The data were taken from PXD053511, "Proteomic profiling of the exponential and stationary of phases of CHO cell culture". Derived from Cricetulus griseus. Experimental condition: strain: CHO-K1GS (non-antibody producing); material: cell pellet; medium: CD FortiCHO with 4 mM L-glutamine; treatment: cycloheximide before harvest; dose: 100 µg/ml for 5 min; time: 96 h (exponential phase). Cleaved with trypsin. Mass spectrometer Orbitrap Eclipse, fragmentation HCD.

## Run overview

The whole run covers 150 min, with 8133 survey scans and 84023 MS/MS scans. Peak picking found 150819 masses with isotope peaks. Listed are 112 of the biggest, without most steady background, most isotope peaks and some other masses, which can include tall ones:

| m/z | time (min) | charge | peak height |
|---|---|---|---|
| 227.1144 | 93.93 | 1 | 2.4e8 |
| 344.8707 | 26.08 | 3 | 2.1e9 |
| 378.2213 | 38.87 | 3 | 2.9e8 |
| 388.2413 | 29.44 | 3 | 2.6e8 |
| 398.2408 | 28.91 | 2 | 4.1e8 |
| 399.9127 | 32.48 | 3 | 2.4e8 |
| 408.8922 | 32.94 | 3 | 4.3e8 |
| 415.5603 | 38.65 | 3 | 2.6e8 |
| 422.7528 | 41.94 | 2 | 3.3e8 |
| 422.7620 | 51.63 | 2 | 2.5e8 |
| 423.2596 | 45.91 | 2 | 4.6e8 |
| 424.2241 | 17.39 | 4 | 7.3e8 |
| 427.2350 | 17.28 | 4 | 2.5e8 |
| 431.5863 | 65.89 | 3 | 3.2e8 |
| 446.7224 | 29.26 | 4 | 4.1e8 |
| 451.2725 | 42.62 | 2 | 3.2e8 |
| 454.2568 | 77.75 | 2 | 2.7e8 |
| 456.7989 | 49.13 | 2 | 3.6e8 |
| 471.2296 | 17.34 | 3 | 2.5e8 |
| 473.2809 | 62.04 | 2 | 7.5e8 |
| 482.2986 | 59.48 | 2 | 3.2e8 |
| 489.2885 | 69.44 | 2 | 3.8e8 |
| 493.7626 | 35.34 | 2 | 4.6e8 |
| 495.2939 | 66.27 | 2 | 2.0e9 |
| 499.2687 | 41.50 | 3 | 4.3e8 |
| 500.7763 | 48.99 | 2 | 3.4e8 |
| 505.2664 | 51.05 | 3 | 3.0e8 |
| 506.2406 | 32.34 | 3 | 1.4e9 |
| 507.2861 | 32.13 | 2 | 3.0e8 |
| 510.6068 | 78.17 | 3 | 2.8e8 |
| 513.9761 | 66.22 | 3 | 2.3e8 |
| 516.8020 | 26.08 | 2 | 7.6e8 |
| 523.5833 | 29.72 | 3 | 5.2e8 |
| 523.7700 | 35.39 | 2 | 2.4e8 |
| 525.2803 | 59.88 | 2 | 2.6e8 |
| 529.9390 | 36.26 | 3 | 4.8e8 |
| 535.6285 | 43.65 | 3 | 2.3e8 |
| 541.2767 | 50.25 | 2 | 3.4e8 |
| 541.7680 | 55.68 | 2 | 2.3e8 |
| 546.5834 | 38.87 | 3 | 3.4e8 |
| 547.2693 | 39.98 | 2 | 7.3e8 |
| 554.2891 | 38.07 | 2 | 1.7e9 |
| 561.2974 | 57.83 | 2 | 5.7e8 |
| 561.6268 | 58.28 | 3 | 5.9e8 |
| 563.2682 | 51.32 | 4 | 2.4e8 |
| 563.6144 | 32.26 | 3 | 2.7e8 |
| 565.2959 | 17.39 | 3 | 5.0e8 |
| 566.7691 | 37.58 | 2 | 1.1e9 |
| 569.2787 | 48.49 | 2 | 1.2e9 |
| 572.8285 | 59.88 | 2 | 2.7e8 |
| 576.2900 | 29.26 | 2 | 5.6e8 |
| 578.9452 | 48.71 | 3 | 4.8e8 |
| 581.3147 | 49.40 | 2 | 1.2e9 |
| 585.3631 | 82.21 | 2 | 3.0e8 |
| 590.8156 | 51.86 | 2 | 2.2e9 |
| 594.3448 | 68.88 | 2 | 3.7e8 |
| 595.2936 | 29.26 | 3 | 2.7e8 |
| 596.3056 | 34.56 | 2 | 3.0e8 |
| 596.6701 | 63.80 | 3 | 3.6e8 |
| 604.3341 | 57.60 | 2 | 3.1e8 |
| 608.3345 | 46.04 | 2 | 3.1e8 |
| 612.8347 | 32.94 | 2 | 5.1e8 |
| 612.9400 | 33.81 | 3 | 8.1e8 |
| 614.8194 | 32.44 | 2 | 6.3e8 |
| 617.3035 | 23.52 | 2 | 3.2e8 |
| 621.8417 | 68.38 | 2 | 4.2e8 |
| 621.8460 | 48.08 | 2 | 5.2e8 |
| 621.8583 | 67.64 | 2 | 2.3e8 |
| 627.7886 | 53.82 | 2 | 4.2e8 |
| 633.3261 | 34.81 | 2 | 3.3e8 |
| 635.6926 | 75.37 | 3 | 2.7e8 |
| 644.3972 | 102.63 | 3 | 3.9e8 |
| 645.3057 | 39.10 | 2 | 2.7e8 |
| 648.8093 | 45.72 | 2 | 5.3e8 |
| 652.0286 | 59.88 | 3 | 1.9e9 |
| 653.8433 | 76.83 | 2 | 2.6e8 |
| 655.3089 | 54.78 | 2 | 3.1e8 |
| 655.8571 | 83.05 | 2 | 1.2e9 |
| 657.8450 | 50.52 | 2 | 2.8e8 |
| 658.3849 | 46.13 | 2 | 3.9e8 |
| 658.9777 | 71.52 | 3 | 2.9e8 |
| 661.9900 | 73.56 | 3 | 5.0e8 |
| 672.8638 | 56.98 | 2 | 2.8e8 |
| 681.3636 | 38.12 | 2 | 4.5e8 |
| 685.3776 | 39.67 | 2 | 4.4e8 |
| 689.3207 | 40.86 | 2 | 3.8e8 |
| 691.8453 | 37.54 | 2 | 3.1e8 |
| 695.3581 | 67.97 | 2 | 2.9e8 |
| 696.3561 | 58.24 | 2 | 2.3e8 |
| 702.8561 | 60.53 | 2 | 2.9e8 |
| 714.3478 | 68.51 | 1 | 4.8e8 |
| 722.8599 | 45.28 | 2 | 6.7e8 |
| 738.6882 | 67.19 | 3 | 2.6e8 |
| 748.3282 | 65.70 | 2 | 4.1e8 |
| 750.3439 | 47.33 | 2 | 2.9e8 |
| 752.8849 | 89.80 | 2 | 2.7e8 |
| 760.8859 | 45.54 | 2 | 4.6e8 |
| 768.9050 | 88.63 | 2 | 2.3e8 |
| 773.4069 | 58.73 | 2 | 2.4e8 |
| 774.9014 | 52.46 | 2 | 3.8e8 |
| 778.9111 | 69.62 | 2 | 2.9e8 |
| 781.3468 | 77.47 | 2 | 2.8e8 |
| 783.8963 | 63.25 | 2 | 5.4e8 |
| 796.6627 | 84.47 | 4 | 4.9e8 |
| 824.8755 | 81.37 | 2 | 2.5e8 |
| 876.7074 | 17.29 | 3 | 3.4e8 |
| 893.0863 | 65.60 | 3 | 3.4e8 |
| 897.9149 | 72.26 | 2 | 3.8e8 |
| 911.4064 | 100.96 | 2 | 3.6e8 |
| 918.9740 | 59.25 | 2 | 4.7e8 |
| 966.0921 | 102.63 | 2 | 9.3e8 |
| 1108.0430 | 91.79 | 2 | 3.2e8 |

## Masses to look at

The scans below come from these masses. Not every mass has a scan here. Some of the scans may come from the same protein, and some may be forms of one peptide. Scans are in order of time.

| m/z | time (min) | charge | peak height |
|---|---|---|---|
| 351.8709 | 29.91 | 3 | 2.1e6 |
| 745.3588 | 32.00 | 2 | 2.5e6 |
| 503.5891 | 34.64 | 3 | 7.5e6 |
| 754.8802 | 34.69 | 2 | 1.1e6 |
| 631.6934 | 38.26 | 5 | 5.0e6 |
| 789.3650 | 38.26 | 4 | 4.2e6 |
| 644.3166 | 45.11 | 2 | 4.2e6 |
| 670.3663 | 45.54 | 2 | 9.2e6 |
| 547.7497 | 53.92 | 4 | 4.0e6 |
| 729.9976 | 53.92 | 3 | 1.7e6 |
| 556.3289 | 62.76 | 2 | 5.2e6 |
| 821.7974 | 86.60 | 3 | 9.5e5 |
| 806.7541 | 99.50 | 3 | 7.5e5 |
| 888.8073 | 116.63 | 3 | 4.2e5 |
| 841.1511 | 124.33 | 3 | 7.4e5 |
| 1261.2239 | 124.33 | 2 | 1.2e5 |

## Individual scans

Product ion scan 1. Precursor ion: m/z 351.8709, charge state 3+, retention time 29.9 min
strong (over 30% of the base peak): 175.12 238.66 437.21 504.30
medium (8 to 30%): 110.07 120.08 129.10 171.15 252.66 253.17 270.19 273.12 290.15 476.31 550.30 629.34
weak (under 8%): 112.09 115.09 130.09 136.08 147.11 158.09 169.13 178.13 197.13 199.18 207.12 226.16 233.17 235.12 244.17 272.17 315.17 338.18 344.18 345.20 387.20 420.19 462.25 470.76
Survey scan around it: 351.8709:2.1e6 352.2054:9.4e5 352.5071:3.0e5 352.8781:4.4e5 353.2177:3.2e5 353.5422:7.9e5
What each peak is: {"175.12": "y1+ +R", "290.15": "y2+ +D", "437.21": "y3+ +F", "550.30": "y4+ +L", "344.18": "y5++ +H", "470.76": "y7++ +RP", "270.19": "b2+ +LR", "504.30": "b4+ +PH", "252.66": "b4++", "158.09": "y1-NH3+", "273.12": "y2-NH3+", "420.19": "y3-NH3+", "462.25": "y7-NH3++", "253.17": "b2-NH3+", "476.31": "a4+", "207.12": "internal PH-CO", "235.12": "internal PH", "110.07": "imm(H)", "112.09": "imm(R-NH3)", "120.08": "imm(F)"}
Possible sequences:
1. LRPHLFDR	0.99
Protein: 28S ribosomal protein S30 (H671_2g6881, A0A061IG64)

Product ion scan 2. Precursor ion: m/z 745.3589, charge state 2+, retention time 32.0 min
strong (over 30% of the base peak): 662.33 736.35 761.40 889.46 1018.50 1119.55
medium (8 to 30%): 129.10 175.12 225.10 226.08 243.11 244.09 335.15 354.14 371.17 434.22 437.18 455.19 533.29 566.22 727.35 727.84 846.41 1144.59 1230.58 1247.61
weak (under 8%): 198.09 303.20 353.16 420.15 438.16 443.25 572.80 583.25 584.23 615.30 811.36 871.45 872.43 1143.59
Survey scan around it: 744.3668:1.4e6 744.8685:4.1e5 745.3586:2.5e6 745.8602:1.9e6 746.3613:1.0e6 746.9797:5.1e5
What each peak is: {"175.12": "y1+ +R", "335.15": "y2+ +C[+57.0215]", "434.22": "y3+ +V", "533.29": "y4+ +V", "662.33": "y5+ +E", "761.40": "y6+ +V", "889.46": "y7+ +Q", "1018.50": "y8+ +E", "1119.55": "y9+ +T", "1247.61": "y10+ +Q", "243.11": "b2+ +QN", "371.17": "b3+ +Q", "871.45": "y7-H2O+", "872.43": "y7-NH3+", "1230.58": "y10-NH3+", "615.30": "y10-H2O++", "225.10": "b2-H2O+", "226.08": "b2-NH3+", "353.16": "b3-H2O+", "354.14": "b3-NH3+", "455.19": "b4-NH3+", "583.25": "b5-H2O+", "584.23": "b5-NH3+", "811.36": "b7-NH3+", "736.35": "parent-H2O++"}
Possible sequences:
1. QNQTEQVEVVC[+57.0215]R	0.99
Protein: 28S ribosomal protein S30 (H671_2g6881, A0A061IG64)

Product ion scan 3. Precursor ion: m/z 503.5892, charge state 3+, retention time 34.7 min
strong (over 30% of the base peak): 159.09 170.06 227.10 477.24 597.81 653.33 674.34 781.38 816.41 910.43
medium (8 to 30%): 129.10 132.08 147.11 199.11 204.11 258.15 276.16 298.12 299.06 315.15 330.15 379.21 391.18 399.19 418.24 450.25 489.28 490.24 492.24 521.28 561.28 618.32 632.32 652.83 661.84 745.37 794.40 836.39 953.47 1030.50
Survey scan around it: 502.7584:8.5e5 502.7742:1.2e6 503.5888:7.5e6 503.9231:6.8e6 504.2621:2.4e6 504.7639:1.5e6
What each peak is: {"147.11": "y1+ +K", "276.16": "y2+ +E", "391.18": "y3+ +D", "674.34": "y6+ +PSV", "745.37": "y7+ +A", "816.41": "y8+ +A", "953.47": "y9+ +H", "477.24": "y9++", "597.81": "y12++ +AAV", "661.84": "y13++ +Q", "315.15": "b2+ +WQ", "129.10": "y1-H2O+", "258.15": "y2-H2O+", "652.83": "y13-H2O++", "653.33": "y13-NH3++", "298.12": "b2-NH3+", "379.21": "internal AAVH", "399.19": "internal PSVD", "159.09": "imm(W)"}
Possible sequences:
1. WQAAVHAAPSVDEK	0.99
Protein: 28S ribosomal protein S30 (H671_2g6881, A0A061IG64)

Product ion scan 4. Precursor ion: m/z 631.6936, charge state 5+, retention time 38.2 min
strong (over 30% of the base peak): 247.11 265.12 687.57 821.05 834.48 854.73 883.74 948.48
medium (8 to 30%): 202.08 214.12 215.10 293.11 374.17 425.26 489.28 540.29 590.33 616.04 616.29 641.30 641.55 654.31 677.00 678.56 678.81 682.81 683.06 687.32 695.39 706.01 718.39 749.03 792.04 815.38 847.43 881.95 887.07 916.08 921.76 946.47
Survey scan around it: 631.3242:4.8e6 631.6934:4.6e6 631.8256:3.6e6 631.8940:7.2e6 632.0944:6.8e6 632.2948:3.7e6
What each peak is: {"425.26": "y3+ +LHR", "540.29": "y4+ +D", "695.39": "y11++", "881.95": "y14++ +EDE", "946.47": "y15++ +E", "677.00": "y16+++ +H", "706.01": "y17+++ +S", "749.03": "y18+++ +E", "792.04": "y19+++ +E", "821.05": "y20+++ +S", "854.73": "y21+++ +T", "883.74": "y22+++ +S", "921.76": "y23+++ +N", "293.11": "b2+ +EY", "374.17": "b3-H2O+", "265.12": "a2+", "202.08": "internal NS", "214.12": "internal VN"}
Possible sequences:
1. EYVNSTSEESHEEDEIRPVQQQDLHR	0.99
Protein: Outer mitochondrial transmembrane helix translocase (Atad1, A0A8C2LQ05)
Likely interfering peptide: VDVTEQTGLSGR, charge 2, m/z 631.32; its peaks: b2+ 215.10, y5+ 489.28, y6+ 590.33, y7+ 718.39, y8+ 847.43, y9+ 948.48

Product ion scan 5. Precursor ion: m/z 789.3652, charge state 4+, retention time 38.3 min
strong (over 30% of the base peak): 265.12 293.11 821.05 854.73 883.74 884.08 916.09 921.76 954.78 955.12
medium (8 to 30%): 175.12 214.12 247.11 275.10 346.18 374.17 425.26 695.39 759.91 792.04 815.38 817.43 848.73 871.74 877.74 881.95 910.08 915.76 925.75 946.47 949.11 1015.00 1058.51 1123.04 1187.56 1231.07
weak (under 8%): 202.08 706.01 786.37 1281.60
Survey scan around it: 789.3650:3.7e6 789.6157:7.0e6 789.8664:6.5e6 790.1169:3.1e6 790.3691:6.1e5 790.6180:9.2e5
The same neutral mass as scan 4, in a different charge state and at about the same time. Shared peaks include that scan's y14++, y15++, y17+++, y19+++, y20+++, y21+++, y22+++ and y23+++.
What each peak is: {"175.12": "y1+ +R", "425.26": "y3+ +LH", "695.39": "y11++", "759.91": "y12++ +E", "817.43": "y13++ +D", "881.95": "y14++ +E", "946.47": "y15++ +E", "1015.00": "y16++ +H", "1058.51": "y17++ +S", "706.01": "y17+++", "1123.04": "y18++ +E", "1187.56": "y19++ +E", "792.04": "y19+++", "1231.07": "y20++ +S", "821.05": "y20+++", "1281.60": "y21++ +T", "854.73": "y21+++", "883.74": "y22+++ +S", "921.76": "y23+++ +N", "954.78": "y24+++ +V", "293.11": "b2+ +EY", "275.10": "b2-H2O+", "374.17": "b3-H2O+", "265.12": "a2+", "202.08": "internal NS", "214.12": "internal VN", "884.08": "y22+++ isotope", "955.12": "y24+++ isotope"}
Possible sequences:
1. EYVNSTSEESHEEDEIRPVQQQDLHR	0.99
Protein: Outer mitochondrial transmembrane helix translocase (Atad1, A0A8C2LQ05)

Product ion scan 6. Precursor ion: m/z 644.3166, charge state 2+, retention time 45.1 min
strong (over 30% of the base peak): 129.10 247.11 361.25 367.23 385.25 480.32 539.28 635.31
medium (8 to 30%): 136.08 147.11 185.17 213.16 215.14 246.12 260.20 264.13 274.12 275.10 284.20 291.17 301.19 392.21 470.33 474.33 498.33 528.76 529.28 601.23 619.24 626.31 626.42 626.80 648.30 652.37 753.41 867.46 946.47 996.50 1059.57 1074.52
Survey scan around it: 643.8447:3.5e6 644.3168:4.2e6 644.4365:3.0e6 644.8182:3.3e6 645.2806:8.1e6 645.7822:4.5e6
What each peak is: {"147.11": "y1+ +K", "291.17": "y3+ +GS", "392.21": "y4+ +T", "539.28": "y5+ +F", "652.37": "y6+ +I", "753.41": "y7+ +T", "867.46": "y8+ +N", "996.50": "y9+ +E", "129.10": "y1-H2O+", "274.12": "b2-H2O+", "275.10": "b2-NH3+", "619.24": "b5-NH3+", "264.13": "a2+", "635.31": "parent-H2O++", "136.08": "imm(Y)"}
Possible sequences:
1. QYENTIFTGSK	0.99
Protein: 28S ribosomal protein S30 (H671_2g6881, A0A061IG64)
Likely interfering peptide: LVQGQLTDMPGK, charge 2, m/z 643.84; its peaks: b2+ 213.16, y3+ 301.19, y6+ 648.30, y9+ 946.47, y10+ 1074.52

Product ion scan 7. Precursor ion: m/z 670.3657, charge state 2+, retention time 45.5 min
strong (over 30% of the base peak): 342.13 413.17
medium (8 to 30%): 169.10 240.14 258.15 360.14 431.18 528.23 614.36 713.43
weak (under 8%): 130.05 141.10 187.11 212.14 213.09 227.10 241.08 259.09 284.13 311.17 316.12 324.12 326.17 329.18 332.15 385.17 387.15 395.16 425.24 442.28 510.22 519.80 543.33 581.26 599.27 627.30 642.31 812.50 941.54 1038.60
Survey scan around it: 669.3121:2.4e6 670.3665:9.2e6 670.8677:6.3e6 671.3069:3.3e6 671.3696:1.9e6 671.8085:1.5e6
What each peak is: {"442.28": "y4+", "543.33": "y5+ +T", "614.36": "y6+ +A", "713.43": "y7+ +V", "812.50": "y8+ +V", "941.54": "y9+ +E", "1038.60": "y10+ +P", "519.80": "y10++", "187.11": "b2+ +VS", "528.23": "b5+ +DPE", "627.30": "b6+ +V", "169.10": "b2-H2O+", "284.13": "b3-H2O+", "510.22": "b5-H2O+"}
Possible sequences:
1. VSDPEVVATPVAR	0.99
Protein: 28S ribosomal protein S30 (H671_2g6881, A0A061IG64)

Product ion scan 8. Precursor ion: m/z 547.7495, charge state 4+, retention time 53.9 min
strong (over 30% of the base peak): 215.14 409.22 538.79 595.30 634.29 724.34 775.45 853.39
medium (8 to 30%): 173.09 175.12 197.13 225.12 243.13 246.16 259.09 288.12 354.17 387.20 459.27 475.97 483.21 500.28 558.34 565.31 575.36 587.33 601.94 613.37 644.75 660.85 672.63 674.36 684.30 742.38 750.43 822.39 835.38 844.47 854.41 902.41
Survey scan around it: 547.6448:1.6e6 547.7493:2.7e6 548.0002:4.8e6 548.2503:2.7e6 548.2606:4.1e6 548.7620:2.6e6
What each peak is: {"175.12": "y1+ +R", "387.20": "y3+ +PD", "500.28": "y4+ +L", "613.37": "y5+ +L", "750.43": "y6+ +H", "660.85": "y11++", "742.38": "y12++ +Y", "822.39": "y13++ +C[+57.0215]", "902.41": "y14++ +C[+57.0215]", "601.94": "y14+++", "634.29": "y15+++ +P", "475.97": "y15++++", "672.63": "y16+++ +D", "173.09": "b2+ +TA", "288.12": "b3+ +D"}
Possible sequences:
1. TADPC[+57.0215]C[+57.0215]YGHTQFHLLPDR	0.99
Protein: 28S ribosomal protein S30 (H671_2g6881, A0A061IG64)
Likely interfering peptide: ELEEWYAR, charge 2, m/z 548.26; its peaks: b2+ 243.13, y2+ 246.16, y3+ 409.22, y4+ 595.30, y5+ 724.34, y6+ 853.39

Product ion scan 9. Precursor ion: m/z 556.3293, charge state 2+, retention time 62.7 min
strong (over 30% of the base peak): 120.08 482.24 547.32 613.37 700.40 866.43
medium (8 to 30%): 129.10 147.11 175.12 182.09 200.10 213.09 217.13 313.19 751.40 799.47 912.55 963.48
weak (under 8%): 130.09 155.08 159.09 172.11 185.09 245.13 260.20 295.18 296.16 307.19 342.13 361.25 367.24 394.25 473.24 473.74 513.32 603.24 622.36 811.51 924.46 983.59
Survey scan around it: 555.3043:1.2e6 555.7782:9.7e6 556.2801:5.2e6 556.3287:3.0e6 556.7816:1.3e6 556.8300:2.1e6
What each peak is: {"175.12": "y1+ +R", "613.37": "y5+", "307.19": "y5++", "700.40": "y6+ +S", "799.47": "y7+ +V", "912.55": "y8+ +L", "983.59": "y9+ +A", "200.10": "b2+ +QA", "313.19": "b3+ +L", "182.09": "b2-H2O+", "295.18": "b3-H2O+", "296.16": "b3-NH3+", "394.25": "b4-H2O+", "172.11": "a2+", "547.32": "parent-H2O++", "185.09": "internal SP"}
Possible sequences:
1. QALVSPLLDR	0.99
Protein: 28S ribosomal protein S30 (H671_2g6881, A0A061IG64)
Likely interfering peptide: FPDENFTLK, charge 2, m/z 555.78; its peaks: y1+ 147.11, b2+ 245.13, y2+ 260.20, y3+ 361.25, b5+ 603.24, y5+ 622.36, y6+ 751.40, y7+ 866.43, y8+ 963.48

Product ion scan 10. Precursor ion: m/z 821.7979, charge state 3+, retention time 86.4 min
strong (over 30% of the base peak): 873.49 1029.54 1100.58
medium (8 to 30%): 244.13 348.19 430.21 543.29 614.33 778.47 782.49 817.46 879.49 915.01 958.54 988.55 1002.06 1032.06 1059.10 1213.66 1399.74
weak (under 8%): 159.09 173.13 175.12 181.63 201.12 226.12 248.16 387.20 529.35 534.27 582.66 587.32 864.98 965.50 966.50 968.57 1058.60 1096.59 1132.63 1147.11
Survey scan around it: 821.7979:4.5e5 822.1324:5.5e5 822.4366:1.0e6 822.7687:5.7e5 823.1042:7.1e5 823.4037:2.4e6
What each peak is: {"175.12": "y1+ +R", "529.35": "y5+", "873.49": "y17++", "958.54": "y19++ +GL", "1002.06": "y20++ +S", "1058.60": "y21++ +I", "201.12": "b2+ +TV", "348.19": "b3+ +F", "864.98": "y17-NH3++", "587.32": "b6-H2O+", "173.13": "a2+", "1059.10": "y21++ isotope"}
Possible sequences:
1. TVFISGLPPAPAQSRPSLDLAGLR	0.90
Protein: 28S ribosomal protein S30 (H671_2g6881, A0A061IG64)
Likely interfering peptide: DKWLAPDGLIFPDR, charge 2, m/z 821.94; its peaks: b2+ 244.13, y3+ 387.20, b3+ 430.21, y4+ 534.27, b4+ 543.29, b5+ 614.33, y7+ 817.46, y9+ 1029.54, y10+ 1100.58, y11+ 1213.66, y12+ 1399.74

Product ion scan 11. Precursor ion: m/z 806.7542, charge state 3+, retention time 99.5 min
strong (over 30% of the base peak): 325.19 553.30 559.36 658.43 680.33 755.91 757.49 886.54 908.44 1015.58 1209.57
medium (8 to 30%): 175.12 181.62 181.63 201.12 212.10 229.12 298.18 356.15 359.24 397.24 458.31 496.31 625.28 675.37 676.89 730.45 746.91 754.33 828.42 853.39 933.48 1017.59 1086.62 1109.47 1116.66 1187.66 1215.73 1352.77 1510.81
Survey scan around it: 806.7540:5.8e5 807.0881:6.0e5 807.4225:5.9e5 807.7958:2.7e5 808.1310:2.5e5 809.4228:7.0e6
What each peak is: {"175.12": "y1+ +R", "359.24": "y3+ +AL", "458.31": "y4+ +V", "559.36": "y5+ +T", "658.43": "y6+ +V", "757.49": "y7+ +V", "886.54": "y8+ +E", "1015.58": "y9+ +E", "1086.62": "y10+ +A", "1187.66": "y11+ +T", "1510.81": "y14+ +PPE", "755.91": "y14++", "933.48": "y17++ +PEE", "229.12": "b2+ +EV", "553.30": "b5+ +PNL", "908.44": "b8+ +PEE", "746.91": "y14-H2O++", "201.12": "a2+", "298.18": "a3+", "212.10": "internal PN", "325.19": "internal PNL", "356.15": "internal PEE", "625.28": "internal PPETAE", "680.33": "internal PNLPEE"}
Possible sequences:
1. EVPNLPEEPPETAEEVVTVALR	0.99
Protein: UBX domain protein 8 (Ubxn8, G3H608)

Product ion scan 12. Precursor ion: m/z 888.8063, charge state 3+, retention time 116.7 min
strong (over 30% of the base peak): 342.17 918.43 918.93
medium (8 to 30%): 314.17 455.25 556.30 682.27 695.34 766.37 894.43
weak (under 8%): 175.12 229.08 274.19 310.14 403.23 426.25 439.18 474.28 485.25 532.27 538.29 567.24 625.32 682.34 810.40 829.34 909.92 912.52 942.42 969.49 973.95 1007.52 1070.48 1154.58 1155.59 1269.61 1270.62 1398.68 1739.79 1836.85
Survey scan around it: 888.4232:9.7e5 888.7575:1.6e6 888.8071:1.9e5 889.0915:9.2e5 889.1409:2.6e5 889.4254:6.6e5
What each peak is: {"175.12": "y1+ +R", "274.19": "y2+ +V", "403.23": "y3+ +E", "474.28": "y4+ +A", "810.40": "b14-NH3++"}
Possible sequences:
1. QLMQDRDHLSQKVGALEQLAEVR	0.30
2. ISQQLPEFVPLDYSIPVEIPVMK and a sodium ion in place of a proton (+21.982 Da), position not fixed by the fragments	0.15
The fragments do not clearly separate these candidates.

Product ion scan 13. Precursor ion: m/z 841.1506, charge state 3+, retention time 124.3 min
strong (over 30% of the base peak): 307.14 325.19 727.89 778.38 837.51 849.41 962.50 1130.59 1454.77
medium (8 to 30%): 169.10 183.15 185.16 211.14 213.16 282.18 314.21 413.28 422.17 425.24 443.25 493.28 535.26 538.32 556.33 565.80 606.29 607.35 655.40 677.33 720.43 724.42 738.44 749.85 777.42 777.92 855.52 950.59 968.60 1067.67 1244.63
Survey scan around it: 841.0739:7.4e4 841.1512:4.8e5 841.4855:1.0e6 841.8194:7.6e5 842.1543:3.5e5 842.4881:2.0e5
What each peak is: {"307.14": "y2+ +C[+57.0215]K", "422.17": "y3+ +D", "535.26": "y4+ +L", "606.29": "y5+ +A", "677.33": "y6+ +A", "778.38": "y7+ +T", "849.41": "y8+ +A", "962.50": "y9+ +L", "1130.59": "y11+ +PA", "565.80": "y11++", "1244.63": "y12+ +N", "1454.77": "y14+ +PL", "727.89": "y14++", "777.42": "y15++ +V", "213.16": "b2+ +LV", "443.25": "b4+ +ET", "556.33": "b5+ +L", "655.40": "b6+ +V", "855.52": "b8+ +SL", "968.60": "b9+ +L", "1067.67": "b10+ +V", "425.24": "b4-H2O+", "538.32": "b5-H2O+", "724.42": "b7-H2O+", "837.51": "b8-H2O+", "950.59": "b9-H2O+", "185.16": "a2+", "314.21": "a3+", "169.10": "internal PA", "183.15": "internal PL-CO", "211.14": "internal PL", "282.18": "internal PAL", "325.19": "internal PLN", "413.28": "internal LVSL", "493.28": "internal PLNPA", "777.92": "y15++ isotope"}
Possible sequences:
1. LVETLVSLLVPLNPALATAALDC[+57.0215]K	0.99
Protein: 28S ribosomal protein S30 (H671_2g6881, A0A061IG64)

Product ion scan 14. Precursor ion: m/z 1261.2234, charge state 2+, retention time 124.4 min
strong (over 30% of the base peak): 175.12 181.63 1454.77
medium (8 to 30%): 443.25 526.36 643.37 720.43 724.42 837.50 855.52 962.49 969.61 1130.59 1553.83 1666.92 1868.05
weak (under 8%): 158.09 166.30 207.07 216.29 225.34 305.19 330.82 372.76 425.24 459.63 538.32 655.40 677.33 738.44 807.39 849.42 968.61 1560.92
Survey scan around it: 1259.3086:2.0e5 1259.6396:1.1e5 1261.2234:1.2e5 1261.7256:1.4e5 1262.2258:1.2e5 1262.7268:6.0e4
The same neutral mass as scan 13, in a different charge state and at about the same time. The peaks in common include scan 13's b6+, b8+, b9+, y6+, y8+, y9+, y11+ and y14+.
What each peak is: {"677.33": "y6+", "849.42": "y8+ +AT", "962.49": "y9+ +L", "1130.59": "y11+ +PA", "1454.77": "y14+ +PLN", "1553.83": "y15+ +V", "1666.92": "y16+ +L", "443.25": "b4+", "655.40": "b6+ +LV", "855.52": "b8+ +SL", "968.61": "b9+ +L", "425.24": "b4-H2O+", "538.32": "b5-H2O+", "724.42": "b7-H2O+", "837.50": "b8-H2O+"}
Possible sequences:
1. LVETLVSLLVPLNPALATAALDC[+57.0215]K	0.90
Protein: 28S ribosomal protein S30 (H671_2g6881, A0A061IG64)

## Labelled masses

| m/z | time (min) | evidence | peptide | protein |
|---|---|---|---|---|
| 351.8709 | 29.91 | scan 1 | LRPHLFDR | 28S ribosomal protein S30 (A0A061IG64) |
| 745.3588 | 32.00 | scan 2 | QNQTEQVEVVC[+57.0215]R | 28S ribosomal protein S30 (A0A061IG64) |
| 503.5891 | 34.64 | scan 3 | WQAAVHAAPSVDEK | 28S ribosomal protein S30 (A0A061IG64) |
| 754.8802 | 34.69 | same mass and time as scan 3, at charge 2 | WQAAVHAAPSVDEK | 28S ribosomal protein S30 (A0A061IG64) |
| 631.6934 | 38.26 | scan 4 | EYVNSTSEESHEEDEIRPVQQQDLHR | Atad1 |
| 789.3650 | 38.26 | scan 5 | EYVNSTSEESHEEDEIRPVQQQDLHR | Atad1 |
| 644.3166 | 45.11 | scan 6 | QYENTIFTGSK | 28S ribosomal protein S30 (A0A061IG64) |
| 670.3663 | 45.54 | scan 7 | VSDPEVVATPVAR | 28S ribosomal protein S30 (A0A061IG64) |
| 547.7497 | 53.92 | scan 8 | TADPC[+57.0215]C[+57.0215]YGHTQFHLLPDR | 28S ribosomal protein S30 (A0A061IG64) |
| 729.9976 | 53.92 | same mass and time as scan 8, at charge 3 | TADPC[+57.0215]C[+57.0215]YGHTQFHLLPDR | 28S ribosomal protein S30 (A0A061IG64) |
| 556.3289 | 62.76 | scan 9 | QALVSPLLDR | 28S ribosomal protein S30 (A0A061IG64) |
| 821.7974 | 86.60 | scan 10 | TVFISGLPPAPAQSRPSLDLAGLR | 28S ribosomal protein S30 (A0A061IG64) |
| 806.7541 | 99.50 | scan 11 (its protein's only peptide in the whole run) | EVPNLPEEPPETAEEVVTVALR | Ubxn8 (rests on one peptide) |
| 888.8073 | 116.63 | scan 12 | QLMQDRDHLSQKVGALEQLAEVR (only a guess) | - |
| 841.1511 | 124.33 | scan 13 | LVETLVSLLVPLNPALATAALDC[+57.0215]K | 28S ribosomal protein S30 (A0A061IG64) |
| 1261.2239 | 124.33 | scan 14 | LVETLVSLLVPLNPALATAALDC[+57.0215]K | 28S ribosomal protein S30 (A0A061IG64) |

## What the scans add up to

- Scans 1, 2, 3, 6, 7, 8, 9, 10, 13 and 14: 9 peptides of 28S ribosomal protein S30 (H671_2g6881, A0A061IG64). These scans cover residues 30-42, 65-78, 111-134, 152-159, 161-194, 268-296 and 305-316 of its 451 residues.